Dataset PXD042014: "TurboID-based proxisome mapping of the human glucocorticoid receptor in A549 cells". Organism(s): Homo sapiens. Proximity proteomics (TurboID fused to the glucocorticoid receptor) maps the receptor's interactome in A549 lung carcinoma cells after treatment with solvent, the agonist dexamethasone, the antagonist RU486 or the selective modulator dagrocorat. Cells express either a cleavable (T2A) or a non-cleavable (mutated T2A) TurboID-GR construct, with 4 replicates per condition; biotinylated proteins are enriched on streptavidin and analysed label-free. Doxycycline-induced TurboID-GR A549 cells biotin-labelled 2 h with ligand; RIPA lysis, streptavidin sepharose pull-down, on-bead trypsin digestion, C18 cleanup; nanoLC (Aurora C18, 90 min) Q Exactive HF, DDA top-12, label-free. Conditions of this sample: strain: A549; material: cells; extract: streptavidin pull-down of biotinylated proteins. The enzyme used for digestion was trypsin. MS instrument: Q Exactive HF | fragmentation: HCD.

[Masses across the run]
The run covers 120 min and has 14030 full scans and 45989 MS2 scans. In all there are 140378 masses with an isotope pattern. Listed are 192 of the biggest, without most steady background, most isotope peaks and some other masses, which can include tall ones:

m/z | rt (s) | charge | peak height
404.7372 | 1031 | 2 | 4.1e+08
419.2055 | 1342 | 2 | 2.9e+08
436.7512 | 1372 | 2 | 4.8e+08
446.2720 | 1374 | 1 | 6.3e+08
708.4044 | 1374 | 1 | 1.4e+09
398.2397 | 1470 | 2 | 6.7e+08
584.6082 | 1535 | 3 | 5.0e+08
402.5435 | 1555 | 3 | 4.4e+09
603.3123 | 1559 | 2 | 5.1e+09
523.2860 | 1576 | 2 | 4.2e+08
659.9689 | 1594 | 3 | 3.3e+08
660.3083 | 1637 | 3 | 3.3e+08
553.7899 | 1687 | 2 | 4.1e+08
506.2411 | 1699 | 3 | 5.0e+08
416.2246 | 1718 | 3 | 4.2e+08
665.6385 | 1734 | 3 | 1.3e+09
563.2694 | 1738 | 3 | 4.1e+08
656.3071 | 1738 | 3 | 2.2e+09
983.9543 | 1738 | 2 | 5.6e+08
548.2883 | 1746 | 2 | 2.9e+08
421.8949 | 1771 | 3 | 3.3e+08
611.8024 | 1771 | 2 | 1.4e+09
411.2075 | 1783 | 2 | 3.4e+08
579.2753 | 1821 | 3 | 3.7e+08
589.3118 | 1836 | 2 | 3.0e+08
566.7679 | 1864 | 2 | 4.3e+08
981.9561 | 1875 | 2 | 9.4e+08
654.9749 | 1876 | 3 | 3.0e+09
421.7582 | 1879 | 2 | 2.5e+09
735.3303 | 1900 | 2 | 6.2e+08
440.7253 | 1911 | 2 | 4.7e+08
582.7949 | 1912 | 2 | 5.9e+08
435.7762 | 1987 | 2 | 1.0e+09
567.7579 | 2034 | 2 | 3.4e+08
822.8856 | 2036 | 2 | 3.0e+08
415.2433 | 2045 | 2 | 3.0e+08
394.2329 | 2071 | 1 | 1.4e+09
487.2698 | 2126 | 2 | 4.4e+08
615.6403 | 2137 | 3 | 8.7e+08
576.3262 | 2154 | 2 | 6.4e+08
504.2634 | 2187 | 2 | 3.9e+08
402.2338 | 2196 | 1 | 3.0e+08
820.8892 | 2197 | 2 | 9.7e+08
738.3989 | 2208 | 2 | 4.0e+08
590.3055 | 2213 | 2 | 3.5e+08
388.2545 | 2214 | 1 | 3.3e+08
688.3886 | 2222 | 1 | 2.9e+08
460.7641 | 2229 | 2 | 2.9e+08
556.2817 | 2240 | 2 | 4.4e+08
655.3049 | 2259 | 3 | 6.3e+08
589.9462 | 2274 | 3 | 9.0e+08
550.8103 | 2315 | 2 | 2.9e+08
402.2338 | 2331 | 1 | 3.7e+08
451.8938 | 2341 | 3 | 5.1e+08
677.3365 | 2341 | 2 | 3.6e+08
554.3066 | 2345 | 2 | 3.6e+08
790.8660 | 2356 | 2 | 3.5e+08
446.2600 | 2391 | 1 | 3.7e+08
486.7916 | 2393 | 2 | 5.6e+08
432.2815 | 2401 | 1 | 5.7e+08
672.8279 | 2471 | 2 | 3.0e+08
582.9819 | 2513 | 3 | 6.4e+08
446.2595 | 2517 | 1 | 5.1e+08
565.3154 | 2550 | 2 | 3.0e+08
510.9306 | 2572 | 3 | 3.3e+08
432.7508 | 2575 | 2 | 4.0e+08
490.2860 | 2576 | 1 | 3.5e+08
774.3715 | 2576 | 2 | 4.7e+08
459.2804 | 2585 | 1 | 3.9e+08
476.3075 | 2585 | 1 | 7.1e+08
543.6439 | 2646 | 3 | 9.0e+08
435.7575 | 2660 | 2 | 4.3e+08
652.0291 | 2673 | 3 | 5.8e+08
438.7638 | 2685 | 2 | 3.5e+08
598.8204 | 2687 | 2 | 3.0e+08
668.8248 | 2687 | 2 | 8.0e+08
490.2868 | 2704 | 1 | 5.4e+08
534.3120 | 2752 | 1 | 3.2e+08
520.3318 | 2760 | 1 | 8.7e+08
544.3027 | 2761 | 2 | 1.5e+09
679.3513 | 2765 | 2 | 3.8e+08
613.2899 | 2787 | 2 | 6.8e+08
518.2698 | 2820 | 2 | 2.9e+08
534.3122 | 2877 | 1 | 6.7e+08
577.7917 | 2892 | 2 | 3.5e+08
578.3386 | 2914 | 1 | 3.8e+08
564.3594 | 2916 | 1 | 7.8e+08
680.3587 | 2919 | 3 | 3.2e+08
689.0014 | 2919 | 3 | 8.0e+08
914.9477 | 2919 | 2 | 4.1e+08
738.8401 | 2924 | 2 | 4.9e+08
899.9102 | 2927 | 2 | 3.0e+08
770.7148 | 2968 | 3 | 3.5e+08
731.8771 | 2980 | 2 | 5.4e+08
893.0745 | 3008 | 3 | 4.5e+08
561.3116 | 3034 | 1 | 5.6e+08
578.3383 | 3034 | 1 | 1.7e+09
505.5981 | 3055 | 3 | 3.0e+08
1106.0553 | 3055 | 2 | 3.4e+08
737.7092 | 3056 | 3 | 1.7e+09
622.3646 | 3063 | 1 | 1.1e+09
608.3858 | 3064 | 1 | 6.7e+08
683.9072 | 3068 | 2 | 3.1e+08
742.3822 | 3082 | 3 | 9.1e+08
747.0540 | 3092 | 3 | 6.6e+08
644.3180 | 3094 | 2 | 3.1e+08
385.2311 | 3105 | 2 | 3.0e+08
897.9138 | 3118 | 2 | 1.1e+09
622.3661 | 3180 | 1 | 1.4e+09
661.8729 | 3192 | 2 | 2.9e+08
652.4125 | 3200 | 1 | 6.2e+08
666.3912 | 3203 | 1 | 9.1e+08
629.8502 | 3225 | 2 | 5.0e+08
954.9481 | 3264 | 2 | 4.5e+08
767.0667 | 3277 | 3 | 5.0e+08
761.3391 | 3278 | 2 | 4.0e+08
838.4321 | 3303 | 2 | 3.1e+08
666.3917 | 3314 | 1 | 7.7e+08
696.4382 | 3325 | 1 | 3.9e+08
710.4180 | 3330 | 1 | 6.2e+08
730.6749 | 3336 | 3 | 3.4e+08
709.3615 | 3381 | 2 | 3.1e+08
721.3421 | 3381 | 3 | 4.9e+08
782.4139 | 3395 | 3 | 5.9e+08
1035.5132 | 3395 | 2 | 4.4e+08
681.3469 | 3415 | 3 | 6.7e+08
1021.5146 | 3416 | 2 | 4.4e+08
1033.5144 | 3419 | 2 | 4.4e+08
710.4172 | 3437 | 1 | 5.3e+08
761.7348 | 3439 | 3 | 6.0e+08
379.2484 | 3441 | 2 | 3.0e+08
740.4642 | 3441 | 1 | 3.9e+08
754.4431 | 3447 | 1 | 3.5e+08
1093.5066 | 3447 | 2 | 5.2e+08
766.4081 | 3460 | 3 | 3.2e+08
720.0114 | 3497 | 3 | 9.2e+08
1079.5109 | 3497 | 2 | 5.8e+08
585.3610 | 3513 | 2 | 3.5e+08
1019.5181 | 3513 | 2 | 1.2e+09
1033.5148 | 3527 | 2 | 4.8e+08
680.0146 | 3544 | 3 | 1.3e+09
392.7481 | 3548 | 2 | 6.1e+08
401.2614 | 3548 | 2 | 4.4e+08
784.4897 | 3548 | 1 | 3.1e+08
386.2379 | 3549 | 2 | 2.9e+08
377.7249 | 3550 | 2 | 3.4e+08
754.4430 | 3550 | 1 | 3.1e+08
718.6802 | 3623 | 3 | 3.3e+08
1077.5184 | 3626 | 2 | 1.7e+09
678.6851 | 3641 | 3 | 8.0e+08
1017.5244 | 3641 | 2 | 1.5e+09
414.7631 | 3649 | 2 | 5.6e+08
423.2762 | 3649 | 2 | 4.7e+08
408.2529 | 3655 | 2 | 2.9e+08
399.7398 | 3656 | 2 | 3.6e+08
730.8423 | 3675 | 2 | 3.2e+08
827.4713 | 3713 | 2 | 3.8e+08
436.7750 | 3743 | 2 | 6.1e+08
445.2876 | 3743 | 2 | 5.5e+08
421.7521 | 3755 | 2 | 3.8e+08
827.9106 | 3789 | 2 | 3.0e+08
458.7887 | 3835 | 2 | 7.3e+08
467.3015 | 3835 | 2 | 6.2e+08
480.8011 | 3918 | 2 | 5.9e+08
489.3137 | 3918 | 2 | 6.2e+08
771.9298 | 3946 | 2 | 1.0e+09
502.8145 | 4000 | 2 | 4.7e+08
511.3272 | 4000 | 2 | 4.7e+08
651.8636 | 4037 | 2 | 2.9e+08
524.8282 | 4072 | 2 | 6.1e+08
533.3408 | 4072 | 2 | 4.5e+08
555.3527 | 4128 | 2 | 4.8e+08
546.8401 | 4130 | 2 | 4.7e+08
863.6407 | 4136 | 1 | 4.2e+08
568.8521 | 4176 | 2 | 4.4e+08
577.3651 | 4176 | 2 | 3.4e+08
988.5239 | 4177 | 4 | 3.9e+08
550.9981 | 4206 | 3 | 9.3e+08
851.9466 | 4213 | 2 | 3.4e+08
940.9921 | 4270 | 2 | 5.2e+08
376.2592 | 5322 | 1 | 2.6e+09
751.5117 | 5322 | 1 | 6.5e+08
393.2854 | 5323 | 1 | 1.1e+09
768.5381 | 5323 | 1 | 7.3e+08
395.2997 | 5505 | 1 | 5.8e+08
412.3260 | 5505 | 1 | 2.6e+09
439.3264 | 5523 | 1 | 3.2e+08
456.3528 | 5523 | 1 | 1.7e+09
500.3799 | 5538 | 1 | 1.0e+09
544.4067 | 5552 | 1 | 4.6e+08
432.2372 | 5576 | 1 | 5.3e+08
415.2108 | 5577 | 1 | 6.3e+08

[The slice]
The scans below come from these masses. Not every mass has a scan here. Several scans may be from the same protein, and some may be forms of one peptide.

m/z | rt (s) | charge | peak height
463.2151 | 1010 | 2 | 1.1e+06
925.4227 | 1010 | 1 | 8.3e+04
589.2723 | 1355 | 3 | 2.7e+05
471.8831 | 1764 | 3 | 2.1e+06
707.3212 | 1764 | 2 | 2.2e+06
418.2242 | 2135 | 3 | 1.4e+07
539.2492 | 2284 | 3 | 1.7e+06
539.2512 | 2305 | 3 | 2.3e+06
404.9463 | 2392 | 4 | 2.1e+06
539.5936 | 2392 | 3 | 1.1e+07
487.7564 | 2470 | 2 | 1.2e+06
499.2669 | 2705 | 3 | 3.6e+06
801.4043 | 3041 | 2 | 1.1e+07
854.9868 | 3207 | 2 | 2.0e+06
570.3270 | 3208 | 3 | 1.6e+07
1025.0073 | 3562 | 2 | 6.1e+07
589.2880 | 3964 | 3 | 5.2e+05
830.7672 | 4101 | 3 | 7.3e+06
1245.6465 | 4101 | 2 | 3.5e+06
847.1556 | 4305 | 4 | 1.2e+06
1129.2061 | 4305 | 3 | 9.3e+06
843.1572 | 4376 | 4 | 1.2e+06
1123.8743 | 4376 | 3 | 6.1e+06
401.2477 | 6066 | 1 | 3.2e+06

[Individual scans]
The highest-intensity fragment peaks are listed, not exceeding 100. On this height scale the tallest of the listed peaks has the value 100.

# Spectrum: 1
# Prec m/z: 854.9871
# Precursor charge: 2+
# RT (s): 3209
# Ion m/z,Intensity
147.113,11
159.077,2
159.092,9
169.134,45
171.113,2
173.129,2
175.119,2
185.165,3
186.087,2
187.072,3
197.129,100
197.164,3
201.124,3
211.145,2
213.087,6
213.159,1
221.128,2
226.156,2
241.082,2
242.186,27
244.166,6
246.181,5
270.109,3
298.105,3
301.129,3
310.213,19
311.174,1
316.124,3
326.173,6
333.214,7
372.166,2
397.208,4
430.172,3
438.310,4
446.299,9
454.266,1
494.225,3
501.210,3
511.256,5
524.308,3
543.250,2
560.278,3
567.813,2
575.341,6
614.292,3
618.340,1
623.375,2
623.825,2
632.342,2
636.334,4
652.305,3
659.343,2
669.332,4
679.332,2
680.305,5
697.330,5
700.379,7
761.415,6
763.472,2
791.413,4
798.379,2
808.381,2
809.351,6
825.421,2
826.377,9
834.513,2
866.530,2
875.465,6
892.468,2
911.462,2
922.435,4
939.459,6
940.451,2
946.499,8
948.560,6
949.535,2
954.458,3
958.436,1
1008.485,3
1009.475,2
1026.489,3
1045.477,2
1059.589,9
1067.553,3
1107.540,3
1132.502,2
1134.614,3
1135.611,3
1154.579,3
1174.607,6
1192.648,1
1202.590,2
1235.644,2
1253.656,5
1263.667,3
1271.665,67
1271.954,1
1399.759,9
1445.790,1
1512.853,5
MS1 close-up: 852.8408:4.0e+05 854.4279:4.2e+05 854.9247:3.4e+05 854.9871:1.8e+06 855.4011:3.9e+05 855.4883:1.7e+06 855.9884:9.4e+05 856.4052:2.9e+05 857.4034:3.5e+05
Best candidate: PVIKPDIANWELSVK 99%
Ion assignments: y1 = 147.11; y2 = 246.18; y3 = 333.21; y4 = 446.30; y5 = 575.34; y6 = 761.42; y7 = 875.47; y8 = 946.50; y9 = 1059.59; y10 = 1174.61; y11 = 1271.67; y11(2+) = 636.33; y12 = 1399.76; y12(2+) = 700.38; y13 = 1512.85; b2 = 197.13; b3 = 310.21; b4 = 438.31; b7 = 763.47; b8 = 834.51; b9 = 948.56; b10(2+) = 567.81; b11 = 1263.67; b11(2+) = 632.34; y11-18 = 1253.66; b11-17(2+) = 623.83; b13-18 = 1445.79; a2 = 169.13; internal LS-28 = 173.13; internal VI-28 = 185.17; internal AN = 186.09; internal LS = 201.12; internal PD = 213.09; internal VI = 213.16; internal KP = 226.16; internal IK = 242.19; internal NW = 301.13; internal PDI = 326.17; internal ANW = 372.17; internal PDIA = 397.21; internal NWE = 430.17; internal IKPD = 454.27; internal ANWE = 501.21; internal PDIAN = 511.26; internal PDIANW = 697.33; imm(W) = 159.09

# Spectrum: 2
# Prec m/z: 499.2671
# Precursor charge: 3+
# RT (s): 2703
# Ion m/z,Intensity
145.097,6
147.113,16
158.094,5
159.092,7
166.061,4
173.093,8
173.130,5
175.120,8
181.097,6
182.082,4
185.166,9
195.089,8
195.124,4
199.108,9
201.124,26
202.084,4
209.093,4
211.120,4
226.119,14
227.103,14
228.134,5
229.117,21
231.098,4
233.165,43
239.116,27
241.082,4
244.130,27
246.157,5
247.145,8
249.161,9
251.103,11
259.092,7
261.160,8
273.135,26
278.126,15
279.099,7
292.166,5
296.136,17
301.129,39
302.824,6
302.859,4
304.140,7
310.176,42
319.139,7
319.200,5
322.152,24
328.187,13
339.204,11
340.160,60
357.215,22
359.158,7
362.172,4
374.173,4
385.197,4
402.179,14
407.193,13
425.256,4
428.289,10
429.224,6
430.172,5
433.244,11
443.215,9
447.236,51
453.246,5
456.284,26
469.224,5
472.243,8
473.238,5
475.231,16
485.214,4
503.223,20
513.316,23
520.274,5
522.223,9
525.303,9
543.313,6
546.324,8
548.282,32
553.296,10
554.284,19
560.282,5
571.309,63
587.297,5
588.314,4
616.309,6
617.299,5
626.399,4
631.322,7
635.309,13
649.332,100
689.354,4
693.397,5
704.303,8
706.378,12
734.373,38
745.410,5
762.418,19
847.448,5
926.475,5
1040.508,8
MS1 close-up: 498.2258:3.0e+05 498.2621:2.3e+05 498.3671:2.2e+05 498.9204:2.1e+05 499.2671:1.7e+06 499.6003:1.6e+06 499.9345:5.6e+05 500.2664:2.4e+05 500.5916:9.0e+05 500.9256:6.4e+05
Best candidate: KDLVDYITTHYK 99%
Ion assignments: y1 = 147.11; y2 = 310.18; y3 = 447.24; y4 = 548.28; y5 = 649.33; y6 = 762.42; y8 = 1040.51; b2 = 244.13; b3 = 357.22; b4 = 456.28; b5 = 571.31; b6 = 734.37; y2-18 = 292.17; y3-18 = 429.22; y5-18 = 631.32; b2-18 = 226.12; b2-17 = 227.10; b3-18 = 339.20; b5-18 = 553.30; b5-17 = 554.28; a4 = 428.29; a5 = 543.31; a6 = 706.38; internal TTH-18 = 322.15; internal DLV = 328.19; internal TTH = 340.16; internal THY = 402.18; internal DLVD = 443.22; internal ITTH = 453.25; internal TTHY = 503.22

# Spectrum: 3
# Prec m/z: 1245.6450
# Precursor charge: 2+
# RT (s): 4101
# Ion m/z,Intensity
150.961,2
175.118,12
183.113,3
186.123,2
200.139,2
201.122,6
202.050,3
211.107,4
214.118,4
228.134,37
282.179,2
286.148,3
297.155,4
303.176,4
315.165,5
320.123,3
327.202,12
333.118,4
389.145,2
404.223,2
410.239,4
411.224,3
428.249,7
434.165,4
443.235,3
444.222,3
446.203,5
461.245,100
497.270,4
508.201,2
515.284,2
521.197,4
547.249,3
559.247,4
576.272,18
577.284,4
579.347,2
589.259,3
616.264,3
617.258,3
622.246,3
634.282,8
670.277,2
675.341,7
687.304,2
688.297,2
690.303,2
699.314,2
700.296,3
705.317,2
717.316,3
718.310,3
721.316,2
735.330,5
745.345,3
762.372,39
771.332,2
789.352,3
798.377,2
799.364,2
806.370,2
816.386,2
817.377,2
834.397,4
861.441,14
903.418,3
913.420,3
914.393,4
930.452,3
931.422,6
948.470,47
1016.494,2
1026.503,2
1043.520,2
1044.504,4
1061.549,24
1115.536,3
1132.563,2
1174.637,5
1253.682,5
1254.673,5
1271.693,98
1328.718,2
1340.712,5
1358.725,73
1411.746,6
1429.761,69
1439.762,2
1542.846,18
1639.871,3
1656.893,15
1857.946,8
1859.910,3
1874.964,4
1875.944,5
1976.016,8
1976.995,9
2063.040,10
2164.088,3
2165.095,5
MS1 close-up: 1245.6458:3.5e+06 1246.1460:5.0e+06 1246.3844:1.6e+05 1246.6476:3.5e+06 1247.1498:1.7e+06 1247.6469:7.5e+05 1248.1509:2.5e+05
Best candidate: LNVTSTW(+31.99)NLASPLLSVSVDGTQR 90%
Ion assignments: y1 = 175.12; y2 = 303.18; y3 = 404.22; y4 = 461.25; y5 = 576.27; y6 = 675.34; y7 = 762.37; y8 = 861.44; y9 = 948.47; y10 = 1061.55; y11 = 1174.64; y12 = 1271.69; y13 = 1358.73; y14 = 1429.76; y16 = 1656.89; y17 = 1874.96; y18 = 1976.02; y19 = 2063.04; y20 = 2164.09; b2 = 228.13; b3 = 327.20; b4 = 428.25; b5 = 515.28; b7 = 834.40; b10 = 1132.56; y2-17 = 286.15; y4-18 = 443.24; y4-17 = 444.22; y5-17 = 559.25; y7-17 = 745.35; y9-18 = 930.45; y12-18 = 1253.68; y12-17 = 1254.67; y13-18 = 1340.71; y16-17 = 1639.87; y17-17 = 1857.95; b2-17 = 211.11; b4-18 = 410.24; b4-17 = 411.22; b5-18 = 497.27; b7-18 = 816.39; b7-17 = 817.38; b8-17 = 931.42; b9-18 = 1043.52; b9-17 = 1044.50; b10-17 = 1115.54; a2 = 200.14; internal VT-18 = 183.11; internal NV-28 = 186.12; internal VT = 201.12; internal NV = 214.12; internal NVT-18 = 297.16; internal NVT = 315.17; internal TW(+31.99) = 320.12; internal W(+31.99)N = 333.12; internal TW(+31.99)N = 434.17; internal W(+31.99)NL = 446.20; internal TSTW(+31.99) = 508.20; internal STW(+31.99)N = 521.20; internal TW(+31.99)NL = 547.25; y20 M+1 = 2165.10

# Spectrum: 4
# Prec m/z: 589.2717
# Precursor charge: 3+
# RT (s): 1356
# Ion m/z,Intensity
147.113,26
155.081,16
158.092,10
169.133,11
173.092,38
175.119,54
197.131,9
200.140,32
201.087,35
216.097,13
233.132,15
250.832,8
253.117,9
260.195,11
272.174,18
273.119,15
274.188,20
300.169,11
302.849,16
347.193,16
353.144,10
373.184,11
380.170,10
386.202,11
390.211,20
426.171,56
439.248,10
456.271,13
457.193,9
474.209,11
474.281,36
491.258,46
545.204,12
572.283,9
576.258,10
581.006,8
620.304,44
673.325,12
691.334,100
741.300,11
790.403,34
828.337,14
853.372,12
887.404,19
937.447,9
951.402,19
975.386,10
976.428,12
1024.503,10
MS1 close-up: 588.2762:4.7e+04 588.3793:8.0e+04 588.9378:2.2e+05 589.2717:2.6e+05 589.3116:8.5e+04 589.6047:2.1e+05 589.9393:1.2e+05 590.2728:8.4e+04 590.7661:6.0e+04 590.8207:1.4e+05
Best candidate: AEQM(+15.99)HQSFVAETSQR selected as M+1 98%
Ion assignments: y1 = 175.12; y3 = 390.21; y4 = 491.26; y5 = 620.30; y6 = 691.33; y7 = 790.40; y9 = 1024.50; b2 = 201.09; b6 = 741.30; b7 = 828.34; b8 = 975.39; y1-17 = 158.09; y3-17 = 373.18; y6-18 = 673.33; a2 = 173.09; internal QS = 216.10

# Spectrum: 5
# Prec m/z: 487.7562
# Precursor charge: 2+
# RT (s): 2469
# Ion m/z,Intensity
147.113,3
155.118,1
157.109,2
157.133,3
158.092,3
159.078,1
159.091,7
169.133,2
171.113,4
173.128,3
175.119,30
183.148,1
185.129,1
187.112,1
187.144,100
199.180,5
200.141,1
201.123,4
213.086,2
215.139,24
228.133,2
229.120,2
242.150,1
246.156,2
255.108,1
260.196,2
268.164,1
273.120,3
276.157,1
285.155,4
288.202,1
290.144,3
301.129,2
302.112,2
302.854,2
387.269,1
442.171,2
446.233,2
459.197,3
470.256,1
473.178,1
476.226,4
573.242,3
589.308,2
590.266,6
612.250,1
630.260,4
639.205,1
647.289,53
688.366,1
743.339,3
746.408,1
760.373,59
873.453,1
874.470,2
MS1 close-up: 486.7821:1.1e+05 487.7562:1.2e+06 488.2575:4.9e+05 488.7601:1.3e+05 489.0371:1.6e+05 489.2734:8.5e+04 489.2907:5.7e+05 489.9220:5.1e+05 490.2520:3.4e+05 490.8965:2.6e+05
Best candidate: TLIGNWDR 99%
Ion assignments: y1 = 175.12; y2 = 290.14; y3 = 476.23; y4 = 590.27; y5 = 647.29; y6 = 760.37; y7 = 873.45; b2 = 215.14; y1-18 = 157.11; y1-17 = 158.09; y2-17 = 273.12; y3-17 = 459.20; y4-17 = 573.24; y5-17 = 630.26; a2 = 187.14; internal IG = 171.11; internal IGN = 285.16; internal NW = 301.13; internal WD = 302.11; internal GNWD = 473.18; imm(W) = 159.09

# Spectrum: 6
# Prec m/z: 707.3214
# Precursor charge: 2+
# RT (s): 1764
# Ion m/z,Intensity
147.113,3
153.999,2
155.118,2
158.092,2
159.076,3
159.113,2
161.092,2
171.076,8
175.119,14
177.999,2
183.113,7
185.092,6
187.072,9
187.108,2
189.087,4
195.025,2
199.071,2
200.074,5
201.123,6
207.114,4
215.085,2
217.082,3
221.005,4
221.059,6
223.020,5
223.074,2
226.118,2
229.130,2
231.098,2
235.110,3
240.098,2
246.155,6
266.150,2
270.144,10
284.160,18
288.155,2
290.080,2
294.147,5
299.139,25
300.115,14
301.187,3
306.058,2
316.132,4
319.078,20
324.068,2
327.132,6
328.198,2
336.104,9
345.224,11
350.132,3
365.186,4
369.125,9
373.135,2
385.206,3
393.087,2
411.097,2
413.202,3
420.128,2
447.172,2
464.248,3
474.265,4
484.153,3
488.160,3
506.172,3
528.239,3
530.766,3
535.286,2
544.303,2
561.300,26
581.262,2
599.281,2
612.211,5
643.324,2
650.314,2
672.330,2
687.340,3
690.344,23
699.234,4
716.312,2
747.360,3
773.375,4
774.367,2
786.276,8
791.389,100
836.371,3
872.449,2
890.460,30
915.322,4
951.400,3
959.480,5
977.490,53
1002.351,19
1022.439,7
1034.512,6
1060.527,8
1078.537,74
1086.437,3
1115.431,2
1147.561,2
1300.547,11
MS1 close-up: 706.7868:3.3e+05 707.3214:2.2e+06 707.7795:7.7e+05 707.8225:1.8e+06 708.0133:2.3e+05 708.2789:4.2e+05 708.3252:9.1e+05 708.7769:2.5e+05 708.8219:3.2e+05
Best candidate: LC(+119.00)TSVTESEVAR 90%
Ion assignments: y1 = 175.12; y2 = 246.16; y3 = 345.22; y4 = 474.27; y5 = 561.30; y6 = 690.34; y7 = 791.39; y8 = 890.46; y9 = 977.49; y10 = 1078.54; y11 = 1300.55; b2 = 336.10; y1-17 = 158.09; y2-17 = 229.13; y3-17 = 328.20; y6-18 = 672.33; y7-18 = 773.38; y7-17 = 774.37; y8-18 = 872.45; y9-18 = 959.48; y10-18 = 1060.53; y10-18(2+) = 530.77; b4-18 = 506.17; internal SV-28 = 159.11; internal TS-28 = 161.09; internal TS-18 = 171.08; internal VT-18 = 183.11; internal SV = 187.11; internal TS = 189.09; internal ES-18 = 199.07; internal VT = 201.12; internal ES = 217.08; internal TE = 231.10; internal TSV-18 = 270.14; internal TSV = 288.16; internal C(+119.00)T-18 = 306.06; internal C(+119.00)T = 324.07; internal C(+119.00)TS-18 = 393.09; internal C(+119.00)TS = 411.10; internal TESE = 447.17

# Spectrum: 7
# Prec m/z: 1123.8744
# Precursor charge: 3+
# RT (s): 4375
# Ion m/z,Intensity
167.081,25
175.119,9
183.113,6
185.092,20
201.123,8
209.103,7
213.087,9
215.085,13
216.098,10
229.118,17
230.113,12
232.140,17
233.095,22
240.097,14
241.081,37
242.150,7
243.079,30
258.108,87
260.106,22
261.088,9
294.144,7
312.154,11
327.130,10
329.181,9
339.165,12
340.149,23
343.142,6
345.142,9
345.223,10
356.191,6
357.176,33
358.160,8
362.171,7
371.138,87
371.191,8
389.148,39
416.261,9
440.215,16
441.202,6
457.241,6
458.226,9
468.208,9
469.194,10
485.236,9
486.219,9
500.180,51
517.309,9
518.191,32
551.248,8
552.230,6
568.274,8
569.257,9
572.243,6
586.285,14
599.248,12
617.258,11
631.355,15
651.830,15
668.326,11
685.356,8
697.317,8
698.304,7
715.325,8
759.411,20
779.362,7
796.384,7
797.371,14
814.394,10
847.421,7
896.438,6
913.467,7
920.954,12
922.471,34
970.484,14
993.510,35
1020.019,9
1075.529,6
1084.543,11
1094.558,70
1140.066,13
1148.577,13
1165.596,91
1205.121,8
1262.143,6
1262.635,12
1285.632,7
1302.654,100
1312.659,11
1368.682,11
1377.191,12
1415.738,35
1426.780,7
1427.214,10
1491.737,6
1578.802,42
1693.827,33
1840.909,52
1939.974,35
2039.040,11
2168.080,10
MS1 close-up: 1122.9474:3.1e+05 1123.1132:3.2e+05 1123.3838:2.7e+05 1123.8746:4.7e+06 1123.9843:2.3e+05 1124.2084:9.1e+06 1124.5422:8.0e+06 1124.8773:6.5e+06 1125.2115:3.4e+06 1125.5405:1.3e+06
Best candidate: EMQEVETNLQEVVFDYLHATAYQNTALGR 99%
Ion assignments: y1 = 175.12; y2 = 232.14; y3 = 345.22; y4 = 416.26; y5 = 517.31; y6 = 631.36; y7 = 759.41; y8 = 922.47; y9 = 993.51; y10 = 1094.56; y11 = 1165.60; y12 = 1302.65; y12(2+) = 651.83; y13 = 1415.74; y14 = 1578.80; y15 = 1693.83; y15(2+) = 847.42; y16 = 1840.91; y16(2+) = 920.95; y17 = 1939.97; y17(2+) = 970.48; y18 = 2039.04; y18(2+) = 1020.02; y19 = 2168.08; y19(2+) = 1084.54; y20(2+) = 1148.58; y21(2+) = 1205.12; y22(2+) = 1262.14; y23(2+) = 1312.66; y24(2+) = 1377.19; b2 = 261.09; b3 = 389.15; b4 = 518.19; b5 = 617.26; y12-17 = 1285.63; y19-18(2+) = 1075.53; y20-17(2+) = 1140.07; y24-17(2+) = 1368.68; b2-18 = 243.08; b3-18 = 371.14; b4-18 = 500.18; b5-18 = 599.25; a2 = 233.10; internal EV-28 = 201.12; internal HA = 209.10; internal TN = 216.10; internal EV = 229.12; internal QE-28 = 230.11; internal QE-18 = 240.10; internal LQ = 242.15; internal QE = 258.11; internal MQ = 260.11; internal ETN-18 = 327.13; internal TNL = 329.18; internal QEV-18 = 339.17; internal EVE-18 = 340.15; internal ETN = 345.14; internal NLQ = 356.19; internal QEV = 357.18; internal EVE = 358.16; internal VFD = 362.17; internal LQE = 371.19; internal TNLQ = 457.24; internal ETNL = 458.23; internal NLQE = 485.24; internal QEVE = 486.22; y22(2+) M+1 = 1262.64

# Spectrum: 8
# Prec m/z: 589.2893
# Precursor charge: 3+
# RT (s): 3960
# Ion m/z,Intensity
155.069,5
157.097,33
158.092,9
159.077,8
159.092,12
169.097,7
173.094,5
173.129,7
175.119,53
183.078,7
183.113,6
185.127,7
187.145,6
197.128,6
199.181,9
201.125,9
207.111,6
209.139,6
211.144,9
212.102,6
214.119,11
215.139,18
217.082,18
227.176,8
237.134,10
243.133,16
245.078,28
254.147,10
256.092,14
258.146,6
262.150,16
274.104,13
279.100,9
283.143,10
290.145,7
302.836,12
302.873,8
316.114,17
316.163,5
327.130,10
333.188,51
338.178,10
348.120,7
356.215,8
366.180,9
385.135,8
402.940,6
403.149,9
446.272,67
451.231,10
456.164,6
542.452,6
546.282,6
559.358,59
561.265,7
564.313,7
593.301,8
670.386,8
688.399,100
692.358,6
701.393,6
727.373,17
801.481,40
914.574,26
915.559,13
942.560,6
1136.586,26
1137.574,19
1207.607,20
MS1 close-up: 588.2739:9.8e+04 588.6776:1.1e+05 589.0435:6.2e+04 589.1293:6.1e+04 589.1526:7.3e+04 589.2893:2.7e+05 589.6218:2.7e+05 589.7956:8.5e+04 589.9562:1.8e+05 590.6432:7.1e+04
Best candidate: unidentified

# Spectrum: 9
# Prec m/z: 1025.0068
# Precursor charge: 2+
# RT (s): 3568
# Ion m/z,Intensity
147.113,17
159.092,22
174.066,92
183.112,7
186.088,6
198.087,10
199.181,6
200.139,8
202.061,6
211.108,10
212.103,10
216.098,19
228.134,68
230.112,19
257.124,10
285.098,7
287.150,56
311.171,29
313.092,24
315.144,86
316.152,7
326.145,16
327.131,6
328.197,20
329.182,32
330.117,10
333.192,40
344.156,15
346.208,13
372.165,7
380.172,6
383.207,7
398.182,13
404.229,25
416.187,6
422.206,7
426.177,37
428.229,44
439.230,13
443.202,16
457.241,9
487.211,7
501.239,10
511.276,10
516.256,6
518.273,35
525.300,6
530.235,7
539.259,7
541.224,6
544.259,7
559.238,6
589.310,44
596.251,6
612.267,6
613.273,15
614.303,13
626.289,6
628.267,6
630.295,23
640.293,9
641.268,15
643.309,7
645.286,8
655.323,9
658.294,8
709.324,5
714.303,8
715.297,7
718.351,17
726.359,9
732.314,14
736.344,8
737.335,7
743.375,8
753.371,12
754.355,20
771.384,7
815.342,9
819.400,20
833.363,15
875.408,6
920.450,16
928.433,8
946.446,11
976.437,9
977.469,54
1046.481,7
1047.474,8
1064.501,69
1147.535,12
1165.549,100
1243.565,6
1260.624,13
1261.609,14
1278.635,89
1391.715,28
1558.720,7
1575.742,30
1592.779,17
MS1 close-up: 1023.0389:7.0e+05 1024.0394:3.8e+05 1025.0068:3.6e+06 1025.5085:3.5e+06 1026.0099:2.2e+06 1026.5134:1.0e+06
Best candidate: unassigned

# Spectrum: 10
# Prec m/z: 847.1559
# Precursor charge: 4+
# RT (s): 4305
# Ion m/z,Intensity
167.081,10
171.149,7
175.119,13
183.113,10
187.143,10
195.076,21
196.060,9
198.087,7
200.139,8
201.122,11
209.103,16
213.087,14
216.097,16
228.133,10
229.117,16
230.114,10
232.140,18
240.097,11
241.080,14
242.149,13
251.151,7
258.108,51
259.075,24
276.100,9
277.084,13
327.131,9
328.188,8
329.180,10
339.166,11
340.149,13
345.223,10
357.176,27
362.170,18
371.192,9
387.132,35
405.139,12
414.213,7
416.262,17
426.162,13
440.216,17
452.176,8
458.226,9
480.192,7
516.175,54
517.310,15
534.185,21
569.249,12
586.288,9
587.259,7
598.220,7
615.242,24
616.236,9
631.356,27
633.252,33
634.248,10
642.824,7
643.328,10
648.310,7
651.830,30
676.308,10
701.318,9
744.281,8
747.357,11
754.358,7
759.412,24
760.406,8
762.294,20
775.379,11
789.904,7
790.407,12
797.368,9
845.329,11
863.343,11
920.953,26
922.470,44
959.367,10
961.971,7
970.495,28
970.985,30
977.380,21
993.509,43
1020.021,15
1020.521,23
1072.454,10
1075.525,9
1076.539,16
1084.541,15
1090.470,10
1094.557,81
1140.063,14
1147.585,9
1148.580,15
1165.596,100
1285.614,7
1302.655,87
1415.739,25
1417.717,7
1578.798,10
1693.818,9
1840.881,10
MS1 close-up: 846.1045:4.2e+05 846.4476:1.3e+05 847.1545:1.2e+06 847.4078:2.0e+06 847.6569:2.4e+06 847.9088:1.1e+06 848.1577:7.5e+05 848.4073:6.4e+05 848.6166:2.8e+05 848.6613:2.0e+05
Relative to scan 7, the neutral mass is about 15.99 Da heavier. Shared peaks include that scan's y14, y15, y16, y16(2+), y17(2+), y18(2+), y19(2+) and y20(2+). Moved by the same mass: that scan's b2 to 277.08, b3 to 405.14, b4 to 534.19, b5 to 633.25.
Best candidate: EM(+15.99)QEVETNLQEVVFDYLHATAYQNTALGR 99%
Ion assignments: y1 = 175.12; y2 = 232.14; y3 = 345.22; y4 = 416.26; y5 = 517.31; y6 = 631.36; y7 = 759.41; y8 = 922.47; y9 = 993.51; y10 = 1094.56; y11 = 1165.60; y12 = 1302.66; y12(2+) = 651.83; y13 = 1415.74; y14 = 1578.80; y14(2+) = 789.90; y15 = 1693.82; y16 = 1840.88; y16(2+) = 920.95; y17(2+) = 970.50; y18(2+) = 1020.02; y19(2+) = 1084.54; y20(2+) = 1148.58; b2 = 277.08; b3 = 405.14; b4 = 534.19; b5 = 633.25; b6 = 762.29; b7 = 863.34; b8 = 977.38; b9 = 1090.47; y10-18 = 1076.54; y11-18 = 1147.59; y12-17 = 1285.61; y12-18(2+) = 642.82; y17-17(2+) = 961.97; y19-18(2+) = 1075.53; y20-17(2+) = 1140.06; y25-18(2+) = 1417.72; b2-64 = 213.09; b2-18 = 259.08; b3-18 = 387.13; b4-18 = 516.18; b5-18 = 615.24; b5-17 = 616.24; b6-18 = 744.28; b7-18 = 845.33; b8-18 = 959.37; b9-18 = 1072.45; internal TN-18 = 198.09; internal NL-28 = 200.14; internal EV-28 = 201.12; internal HA = 209.10; internal TN = 216.10; internal NL = 228.13; internal EV = 229.12; internal QE-28 = 230.11; internal QE-18 = 240.10; internal LQ = 242.15; internal LH = 251.15; internal QE = 258.11; internal M(+15.99)Q = 276.10; internal EVV = 328.19; internal TNL = 329.18; internal QEV-18 = 339.17; internal QEV = 357.18; internal VFD = 362.17; internal LQE = 371.19; internal YLH = 414.21; internal FDY = 426.16; internal ETNL = 458.23; y12-18(2+) M+1 = 643.33; y14(2+) M+1 = 790.41; y18(2+) M+1 = 1020.52

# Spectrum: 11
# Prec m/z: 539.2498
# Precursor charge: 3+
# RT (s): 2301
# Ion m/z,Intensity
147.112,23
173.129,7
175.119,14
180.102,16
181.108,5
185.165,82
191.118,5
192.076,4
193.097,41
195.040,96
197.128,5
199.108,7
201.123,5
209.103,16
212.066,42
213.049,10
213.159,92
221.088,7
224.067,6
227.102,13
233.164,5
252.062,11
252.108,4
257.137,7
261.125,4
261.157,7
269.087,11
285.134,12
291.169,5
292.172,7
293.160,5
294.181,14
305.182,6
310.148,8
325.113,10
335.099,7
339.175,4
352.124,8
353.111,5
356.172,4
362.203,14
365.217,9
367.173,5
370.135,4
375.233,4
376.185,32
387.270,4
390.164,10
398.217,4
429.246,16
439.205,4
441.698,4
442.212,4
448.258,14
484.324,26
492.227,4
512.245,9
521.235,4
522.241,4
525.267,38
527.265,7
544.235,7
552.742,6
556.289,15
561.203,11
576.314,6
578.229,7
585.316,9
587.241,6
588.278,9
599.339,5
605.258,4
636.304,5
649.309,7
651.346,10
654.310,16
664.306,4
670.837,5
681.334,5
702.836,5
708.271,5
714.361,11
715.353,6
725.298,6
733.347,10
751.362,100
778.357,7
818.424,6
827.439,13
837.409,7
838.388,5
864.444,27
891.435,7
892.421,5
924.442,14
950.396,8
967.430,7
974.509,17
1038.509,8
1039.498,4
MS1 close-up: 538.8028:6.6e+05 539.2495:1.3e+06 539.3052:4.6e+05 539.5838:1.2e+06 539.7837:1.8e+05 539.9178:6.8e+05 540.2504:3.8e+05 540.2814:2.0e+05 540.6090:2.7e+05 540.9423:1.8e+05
Best candidate: NN(-17.03)GTAHFLEHM(+15.99)AFK 35% / N(-17.03)NGTAHFLEHM(+15.99)AFK 35% / something else 30%
Too few site-determining ions to place the modification firmly.
Ion assignments, taking the likeliest candidate: y1 = 147.11; y2 = 294.18; y3 = 365.22; y4 = 512.25; y5 = 649.31; y6 = 778.36; y7 = 891.44; y8 = 1038.51; y9(2+) = 588.28; y12(2+) = 702.84; b2 = 212.07; b3 = 269.09; b4 = 370.14; b6 = 578.23; b7 = 725.30; b8 = 838.39; b9 = 967.43; b10(2+) = 552.74; y5-64 = 585.32; y7-64 = 827.44; y8-64 = 974.51; y9-64(2+) = 556.29; y12-64(2+) = 670.84; b2-17 = 195.04; b3-17 = 252.06; b4-18 = 352.12; b4-17 = 353.11; b6-17 = 561.20; b7-17 = 708.27; b9-17 = 950.40; b10-17(2+) = 544.24; internal TAH = 310.15; internal AHF = 356.17; internal GTAH = 367.17; internal HFL = 398.22

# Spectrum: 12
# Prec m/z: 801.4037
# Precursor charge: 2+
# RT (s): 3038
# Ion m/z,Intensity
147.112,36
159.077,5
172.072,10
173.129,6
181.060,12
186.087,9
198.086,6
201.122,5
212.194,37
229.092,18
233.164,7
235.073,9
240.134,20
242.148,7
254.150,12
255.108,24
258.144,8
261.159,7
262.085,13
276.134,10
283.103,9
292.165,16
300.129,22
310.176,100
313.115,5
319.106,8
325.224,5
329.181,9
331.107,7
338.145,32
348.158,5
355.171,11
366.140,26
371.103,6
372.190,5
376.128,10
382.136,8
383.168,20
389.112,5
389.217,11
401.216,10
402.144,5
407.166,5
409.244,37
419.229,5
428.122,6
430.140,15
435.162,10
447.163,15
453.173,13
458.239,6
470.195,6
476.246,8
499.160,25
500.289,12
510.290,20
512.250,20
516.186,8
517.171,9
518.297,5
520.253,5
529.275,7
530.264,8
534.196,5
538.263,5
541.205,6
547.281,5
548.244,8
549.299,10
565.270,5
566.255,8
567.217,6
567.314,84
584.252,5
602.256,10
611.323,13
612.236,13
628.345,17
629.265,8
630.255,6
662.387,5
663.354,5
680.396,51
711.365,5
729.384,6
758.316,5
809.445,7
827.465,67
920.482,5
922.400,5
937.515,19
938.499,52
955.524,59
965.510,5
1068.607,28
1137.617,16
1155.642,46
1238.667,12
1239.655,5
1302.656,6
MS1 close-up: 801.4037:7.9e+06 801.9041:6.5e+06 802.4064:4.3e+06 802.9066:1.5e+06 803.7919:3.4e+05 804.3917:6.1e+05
Best candidate: AGGNM(+15.99)SIQFLGTVYK 99%
Ion assignments: y1 = 147.11; y2 = 310.18; y3 = 409.24; y4 = 510.29; y5 = 567.31; y6 = 680.40; y7 = 827.47; y8 = 955.52; y9 = 1068.61; y10 = 1155.64; b3 = 186.09; b4 = 300.13; b5 = 447.16; b6 = 534.20; b9 = 922.40; y2-18 = 292.17; y5-18 = 549.30; y6-18 = 662.39; y8-18 = 937.52; y8-17 = 938.50; y10-18 = 1137.62; b4-17 = 283.10; b5-64 = 383.17; b5-17 = 430.14; b6-64 = 470.20; b6-18 = 516.19; b6-17 = 517.17; b7-18 = 629.27; b7-17 = 630.26; b8-17 = 758.32; internal GT = 159.08; internal GN = 172.07; internal SI-28 = 173.13; internal SI = 201.12; internal GGN = 229.09; internal FL-28 = 233.16; internal M(+15.99)S = 235.07; internal GTV-18 = 240.13; internal IQ = 242.15; internal GTV = 258.14; internal FL = 261.16; internal NM(+15.99) = 262.09; internal QF = 276.13; internal GNM(+15.99) = 319.11; internal SIQ = 329.18; internal M(+15.99)SI = 348.16; internal GGNM(+15.99) = 376.13; internal IQF = 389.22; internal FLGT = 419.23; internal SIQF = 476.25

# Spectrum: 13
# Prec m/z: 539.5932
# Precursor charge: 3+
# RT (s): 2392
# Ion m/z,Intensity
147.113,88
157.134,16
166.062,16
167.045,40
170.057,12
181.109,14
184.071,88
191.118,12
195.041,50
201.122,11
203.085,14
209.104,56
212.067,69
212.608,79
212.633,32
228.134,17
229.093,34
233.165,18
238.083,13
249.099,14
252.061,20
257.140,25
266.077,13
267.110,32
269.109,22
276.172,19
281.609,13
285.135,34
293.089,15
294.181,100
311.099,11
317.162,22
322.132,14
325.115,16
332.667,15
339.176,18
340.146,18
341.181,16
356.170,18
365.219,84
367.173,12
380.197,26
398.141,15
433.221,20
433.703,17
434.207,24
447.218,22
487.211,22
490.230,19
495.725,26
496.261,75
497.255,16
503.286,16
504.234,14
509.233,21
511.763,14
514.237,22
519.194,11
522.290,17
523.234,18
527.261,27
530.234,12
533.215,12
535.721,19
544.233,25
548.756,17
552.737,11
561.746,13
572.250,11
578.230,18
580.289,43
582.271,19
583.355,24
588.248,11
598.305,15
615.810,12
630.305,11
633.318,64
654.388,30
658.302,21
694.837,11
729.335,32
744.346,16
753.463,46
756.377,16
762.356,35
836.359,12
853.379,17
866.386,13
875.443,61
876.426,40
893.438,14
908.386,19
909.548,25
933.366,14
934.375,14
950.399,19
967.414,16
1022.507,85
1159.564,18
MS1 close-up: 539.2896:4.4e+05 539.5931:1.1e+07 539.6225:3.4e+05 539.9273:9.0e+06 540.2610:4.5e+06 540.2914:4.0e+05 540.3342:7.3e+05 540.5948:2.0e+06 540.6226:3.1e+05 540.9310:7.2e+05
Best candidate: NNGTAHFLEHMAFK 99%
Ion assignments: y1 = 147.11; y2 = 294.18; y3 = 365.22; y4 = 496.26; y5 = 633.32; y5(2+) = 317.16; y6 = 762.36; y7 = 875.44; y8 = 1022.51; y8(2+) = 511.76; y9 = 1159.56; y9(2+) = 580.29; y10(2+) = 615.81; y12(2+) = 694.84; b2 = 229.09; y2-18 = 276.17; y6-18 = 744.35; b2-17 = 212.07; b6-17 = 578.23; internal HMA = 340.15; internal AHF = 356.17; internal GTAH = 367.17; internal HMAF = 487.21; internal HFLE = 527.26
Probably mixed in: VAGVVAPTLPR [z=2] - b3 = 228.13; y5 = 583.36; y7 = 753.46; y9 = 909.55

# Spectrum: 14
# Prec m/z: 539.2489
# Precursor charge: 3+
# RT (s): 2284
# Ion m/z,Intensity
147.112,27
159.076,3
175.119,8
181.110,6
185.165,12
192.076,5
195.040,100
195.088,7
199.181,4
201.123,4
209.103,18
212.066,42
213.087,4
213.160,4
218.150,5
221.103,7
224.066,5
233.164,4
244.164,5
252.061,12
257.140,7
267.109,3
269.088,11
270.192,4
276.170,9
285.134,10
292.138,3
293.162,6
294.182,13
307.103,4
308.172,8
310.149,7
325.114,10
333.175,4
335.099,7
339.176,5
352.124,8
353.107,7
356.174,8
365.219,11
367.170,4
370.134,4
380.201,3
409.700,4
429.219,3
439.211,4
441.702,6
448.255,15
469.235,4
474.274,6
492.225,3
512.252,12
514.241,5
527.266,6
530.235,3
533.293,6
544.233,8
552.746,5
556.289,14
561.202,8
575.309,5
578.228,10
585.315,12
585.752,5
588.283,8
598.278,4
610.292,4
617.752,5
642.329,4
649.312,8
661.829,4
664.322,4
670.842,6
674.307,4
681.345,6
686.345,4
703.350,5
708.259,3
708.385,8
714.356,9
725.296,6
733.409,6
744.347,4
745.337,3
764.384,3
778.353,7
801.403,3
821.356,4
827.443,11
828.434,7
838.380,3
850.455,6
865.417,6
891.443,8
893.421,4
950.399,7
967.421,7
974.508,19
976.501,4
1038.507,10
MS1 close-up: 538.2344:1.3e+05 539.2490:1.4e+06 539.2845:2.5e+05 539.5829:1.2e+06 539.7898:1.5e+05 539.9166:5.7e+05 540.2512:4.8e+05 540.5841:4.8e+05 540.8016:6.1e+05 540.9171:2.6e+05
Best candidate: N(-17.03)NGTAHFLEHM(+15.99)AFK 35% / NN(-17.03)GTAHFLEHM(+15.99)AFK 35% / something else 30%
Too few site-determining ions to place the modification firmly.
Ion assignments, taking the likeliest candidate: y1 = 147.11; y2 = 294.18; y3 = 365.22; y4 = 512.25; y5 = 649.31; y6 = 778.35; y7 = 891.44; y8 = 1038.51; y9(2+) = 588.28; b2 = 212.07; b3 = 269.09; b4 = 370.13; b6 = 578.23; b7 = 725.30; b8 = 838.38; b9 = 967.42; b10(2+) = 552.75; y2-18 = 276.17; y4-64 = 448.26; y5-64 = 585.32; y6-64 = 714.36; y7-64 = 827.44; y8-64 = 974.51; y9-64(2+) = 556.29; b2-17 = 195.04; b3-17 = 252.06; b4-18 = 352.12; b4-17 = 353.11; b6-17 = 561.20; b8-17 = 821.36; b9-17 = 950.40; b10-17(2+) = 544.23; b11-17(2+) = 617.75; internal GT = 159.08; internal AH-28 = 181.11; internal AH = 209.10; internal HF-28 = 257.14; internal EH = 267.11; internal HF = 285.13; internal TAH-18 = 292.14; internal TAH = 310.15; internal AHF = 356.17; internal GTAH = 367.17

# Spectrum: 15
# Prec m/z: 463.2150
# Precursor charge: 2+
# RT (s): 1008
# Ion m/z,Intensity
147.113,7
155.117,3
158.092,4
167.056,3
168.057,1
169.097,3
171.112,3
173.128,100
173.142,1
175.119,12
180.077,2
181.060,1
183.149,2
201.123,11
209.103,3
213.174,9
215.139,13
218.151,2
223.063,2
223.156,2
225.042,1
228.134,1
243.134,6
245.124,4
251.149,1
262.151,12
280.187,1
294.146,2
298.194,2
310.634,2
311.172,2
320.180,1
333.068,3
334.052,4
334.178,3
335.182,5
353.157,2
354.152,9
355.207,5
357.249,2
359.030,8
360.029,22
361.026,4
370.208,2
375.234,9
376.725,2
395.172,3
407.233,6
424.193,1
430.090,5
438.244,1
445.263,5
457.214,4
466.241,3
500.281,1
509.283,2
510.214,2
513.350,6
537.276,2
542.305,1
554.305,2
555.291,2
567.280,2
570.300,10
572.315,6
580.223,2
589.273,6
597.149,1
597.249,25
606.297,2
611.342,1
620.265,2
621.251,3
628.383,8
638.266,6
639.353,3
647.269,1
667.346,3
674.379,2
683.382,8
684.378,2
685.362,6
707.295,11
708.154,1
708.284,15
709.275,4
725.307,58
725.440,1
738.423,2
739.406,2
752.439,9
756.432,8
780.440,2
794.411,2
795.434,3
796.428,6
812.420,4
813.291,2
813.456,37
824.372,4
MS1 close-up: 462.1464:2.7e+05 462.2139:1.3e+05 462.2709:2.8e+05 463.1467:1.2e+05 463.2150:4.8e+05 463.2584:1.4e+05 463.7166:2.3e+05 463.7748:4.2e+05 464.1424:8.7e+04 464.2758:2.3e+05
Best candidate: TVQC(+119.00)LSR 90%
Ion assignments: y1 = 175.12; y2 = 262.15; y3 = 375.23; y4 = 597.25; y5 = 725.31; y6 = 824.37; b2 = 201.12; y1-17 = 158.09; y2-17 = 245.12; y4-17 = 580.22; y5-18 = 707.30; y5-17 = 708.28; y5-18(2+) = 354.15; b3-18 = 311.17; a2 = 173.13; internal VQ = 228.13

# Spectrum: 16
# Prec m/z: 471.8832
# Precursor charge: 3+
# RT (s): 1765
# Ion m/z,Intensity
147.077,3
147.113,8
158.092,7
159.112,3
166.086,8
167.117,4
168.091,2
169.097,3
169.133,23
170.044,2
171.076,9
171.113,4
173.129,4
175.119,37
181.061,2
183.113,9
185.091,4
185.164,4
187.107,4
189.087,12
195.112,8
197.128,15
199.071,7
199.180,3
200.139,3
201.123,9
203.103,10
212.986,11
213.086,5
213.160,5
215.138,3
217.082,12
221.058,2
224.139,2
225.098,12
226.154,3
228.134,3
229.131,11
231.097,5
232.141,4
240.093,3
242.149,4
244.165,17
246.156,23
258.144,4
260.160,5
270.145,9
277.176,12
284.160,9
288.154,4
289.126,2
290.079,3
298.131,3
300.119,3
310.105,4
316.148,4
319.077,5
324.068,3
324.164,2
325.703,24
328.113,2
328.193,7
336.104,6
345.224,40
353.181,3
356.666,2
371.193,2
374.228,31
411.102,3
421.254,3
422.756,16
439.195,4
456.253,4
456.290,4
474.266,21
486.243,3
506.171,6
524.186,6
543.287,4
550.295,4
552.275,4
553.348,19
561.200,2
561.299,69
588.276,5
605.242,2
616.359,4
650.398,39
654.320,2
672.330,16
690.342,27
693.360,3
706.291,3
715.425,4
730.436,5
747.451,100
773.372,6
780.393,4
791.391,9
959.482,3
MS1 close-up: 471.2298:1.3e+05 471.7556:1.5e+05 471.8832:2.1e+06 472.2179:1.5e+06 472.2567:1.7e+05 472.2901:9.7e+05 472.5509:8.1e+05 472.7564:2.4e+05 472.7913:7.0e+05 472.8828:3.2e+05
Same neutral mass as scan 6, in a different charge state and at about the same time. Shared peaks include scan 6's b2, y1, y2, y3, y4, y5, y6 and y7.
Best candidate: LC(+119.00)TSVTESEVAR 90%
Ion assignments: y1 = 175.12; y2 = 246.16; y3 = 345.22; y4 = 474.27; y5 = 561.30; y6 = 690.34; y7 = 791.39; b2 = 336.10; b4 = 524.19; y1-17 = 158.09; y2-17 = 229.13; y4-18 = 456.25; y5-18 = 543.29; y6-18 = 672.33; y7-18 = 773.37; y9-18 = 959.48; b4-18 = 506.17; b5-18 = 605.24; b6-18 = 706.29; internal TSV-18 = 270.15; internal TSV = 288.15; internal SEV = 316.15; internal C(+119.00)TS = 411.10

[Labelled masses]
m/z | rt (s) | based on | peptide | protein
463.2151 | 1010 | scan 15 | TVQC(+119.00)LSR | PCCA
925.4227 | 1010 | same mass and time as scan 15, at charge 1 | TVQC(+119.00)LSR | PCCA
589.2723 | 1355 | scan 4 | AEQM(+15.99)HQSFVAETSQR selected as M+1 | CENPF
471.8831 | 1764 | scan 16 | LC(+119.00)TSVTESEVAR | PMPCB
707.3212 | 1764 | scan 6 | LC(+119.00)TSVTESEVAR | PMPCB
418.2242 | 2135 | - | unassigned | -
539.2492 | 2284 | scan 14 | N(-17.03)NGTAHFLEHM(+15.99)AFK (only a guess) | PMPCB, if the peptide is right
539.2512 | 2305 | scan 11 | NN(-17.03)GTAHFLEHM(+15.99)AFK (only a guess) | PMPCB, if the peptide is right
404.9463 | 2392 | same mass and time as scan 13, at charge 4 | NNGTAHFLEHMAFK | PMPCB
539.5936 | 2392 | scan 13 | NNGTAHFLEHMAFK | PMPCB
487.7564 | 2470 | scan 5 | TLIGNWDR | PMPCB
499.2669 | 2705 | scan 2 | KDLVDYITTHYK | PMPCB
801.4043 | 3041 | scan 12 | AGGNM(+15.99)SIQFLGTVYK | PCCA
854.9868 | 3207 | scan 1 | PVIKPDIANWELSVK | PCCA
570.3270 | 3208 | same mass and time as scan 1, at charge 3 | PVIKPDIANWELSVK | PCCA
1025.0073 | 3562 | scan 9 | unassigned | -
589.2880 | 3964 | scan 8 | unassigned | -
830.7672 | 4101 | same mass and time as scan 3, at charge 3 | LNVTSTW(+31.99)NLASPLLSVSVDGTQR | PCCA
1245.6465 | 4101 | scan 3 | LNVTSTW(+31.99)NLASPLLSVSVDGTQR | PCCA
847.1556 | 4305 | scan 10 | EM(+15.99)QEVETNLQEVVFDYLHATAYQNTALGR | PMPCB
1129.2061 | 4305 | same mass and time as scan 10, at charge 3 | EM(+15.99)QEVETNLQEVVFDYLHATAYQNTALGR | PMPCB
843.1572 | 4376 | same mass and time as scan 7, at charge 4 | EMQEVETNLQEVVFDYLHATAYQNTALGR | PMPCB
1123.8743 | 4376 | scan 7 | EMQEVETNLQEVVFDYLHATAYQNTALGR | PMPCB
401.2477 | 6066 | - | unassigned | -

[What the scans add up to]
- Scans 1, 3, 12 and 15: 4 peptides of Propionyl-CoA carboxylase alpha chain, mitochondrial (PCCA, P05165). These scans cover residues 550-564, 590-619 and 621-635 of its 728 residues.
- Scans 2, 5, 6, 7, 10, 13 and 16: 5 peptides of Mitochondrial-processing peptidase subunit beta (PMPCB, O75439). These scans cover residues 96-109, 181-209, 224-235, 318-325 and 388-399 of its 489 residues. Scans 11 and 14 may belong here too.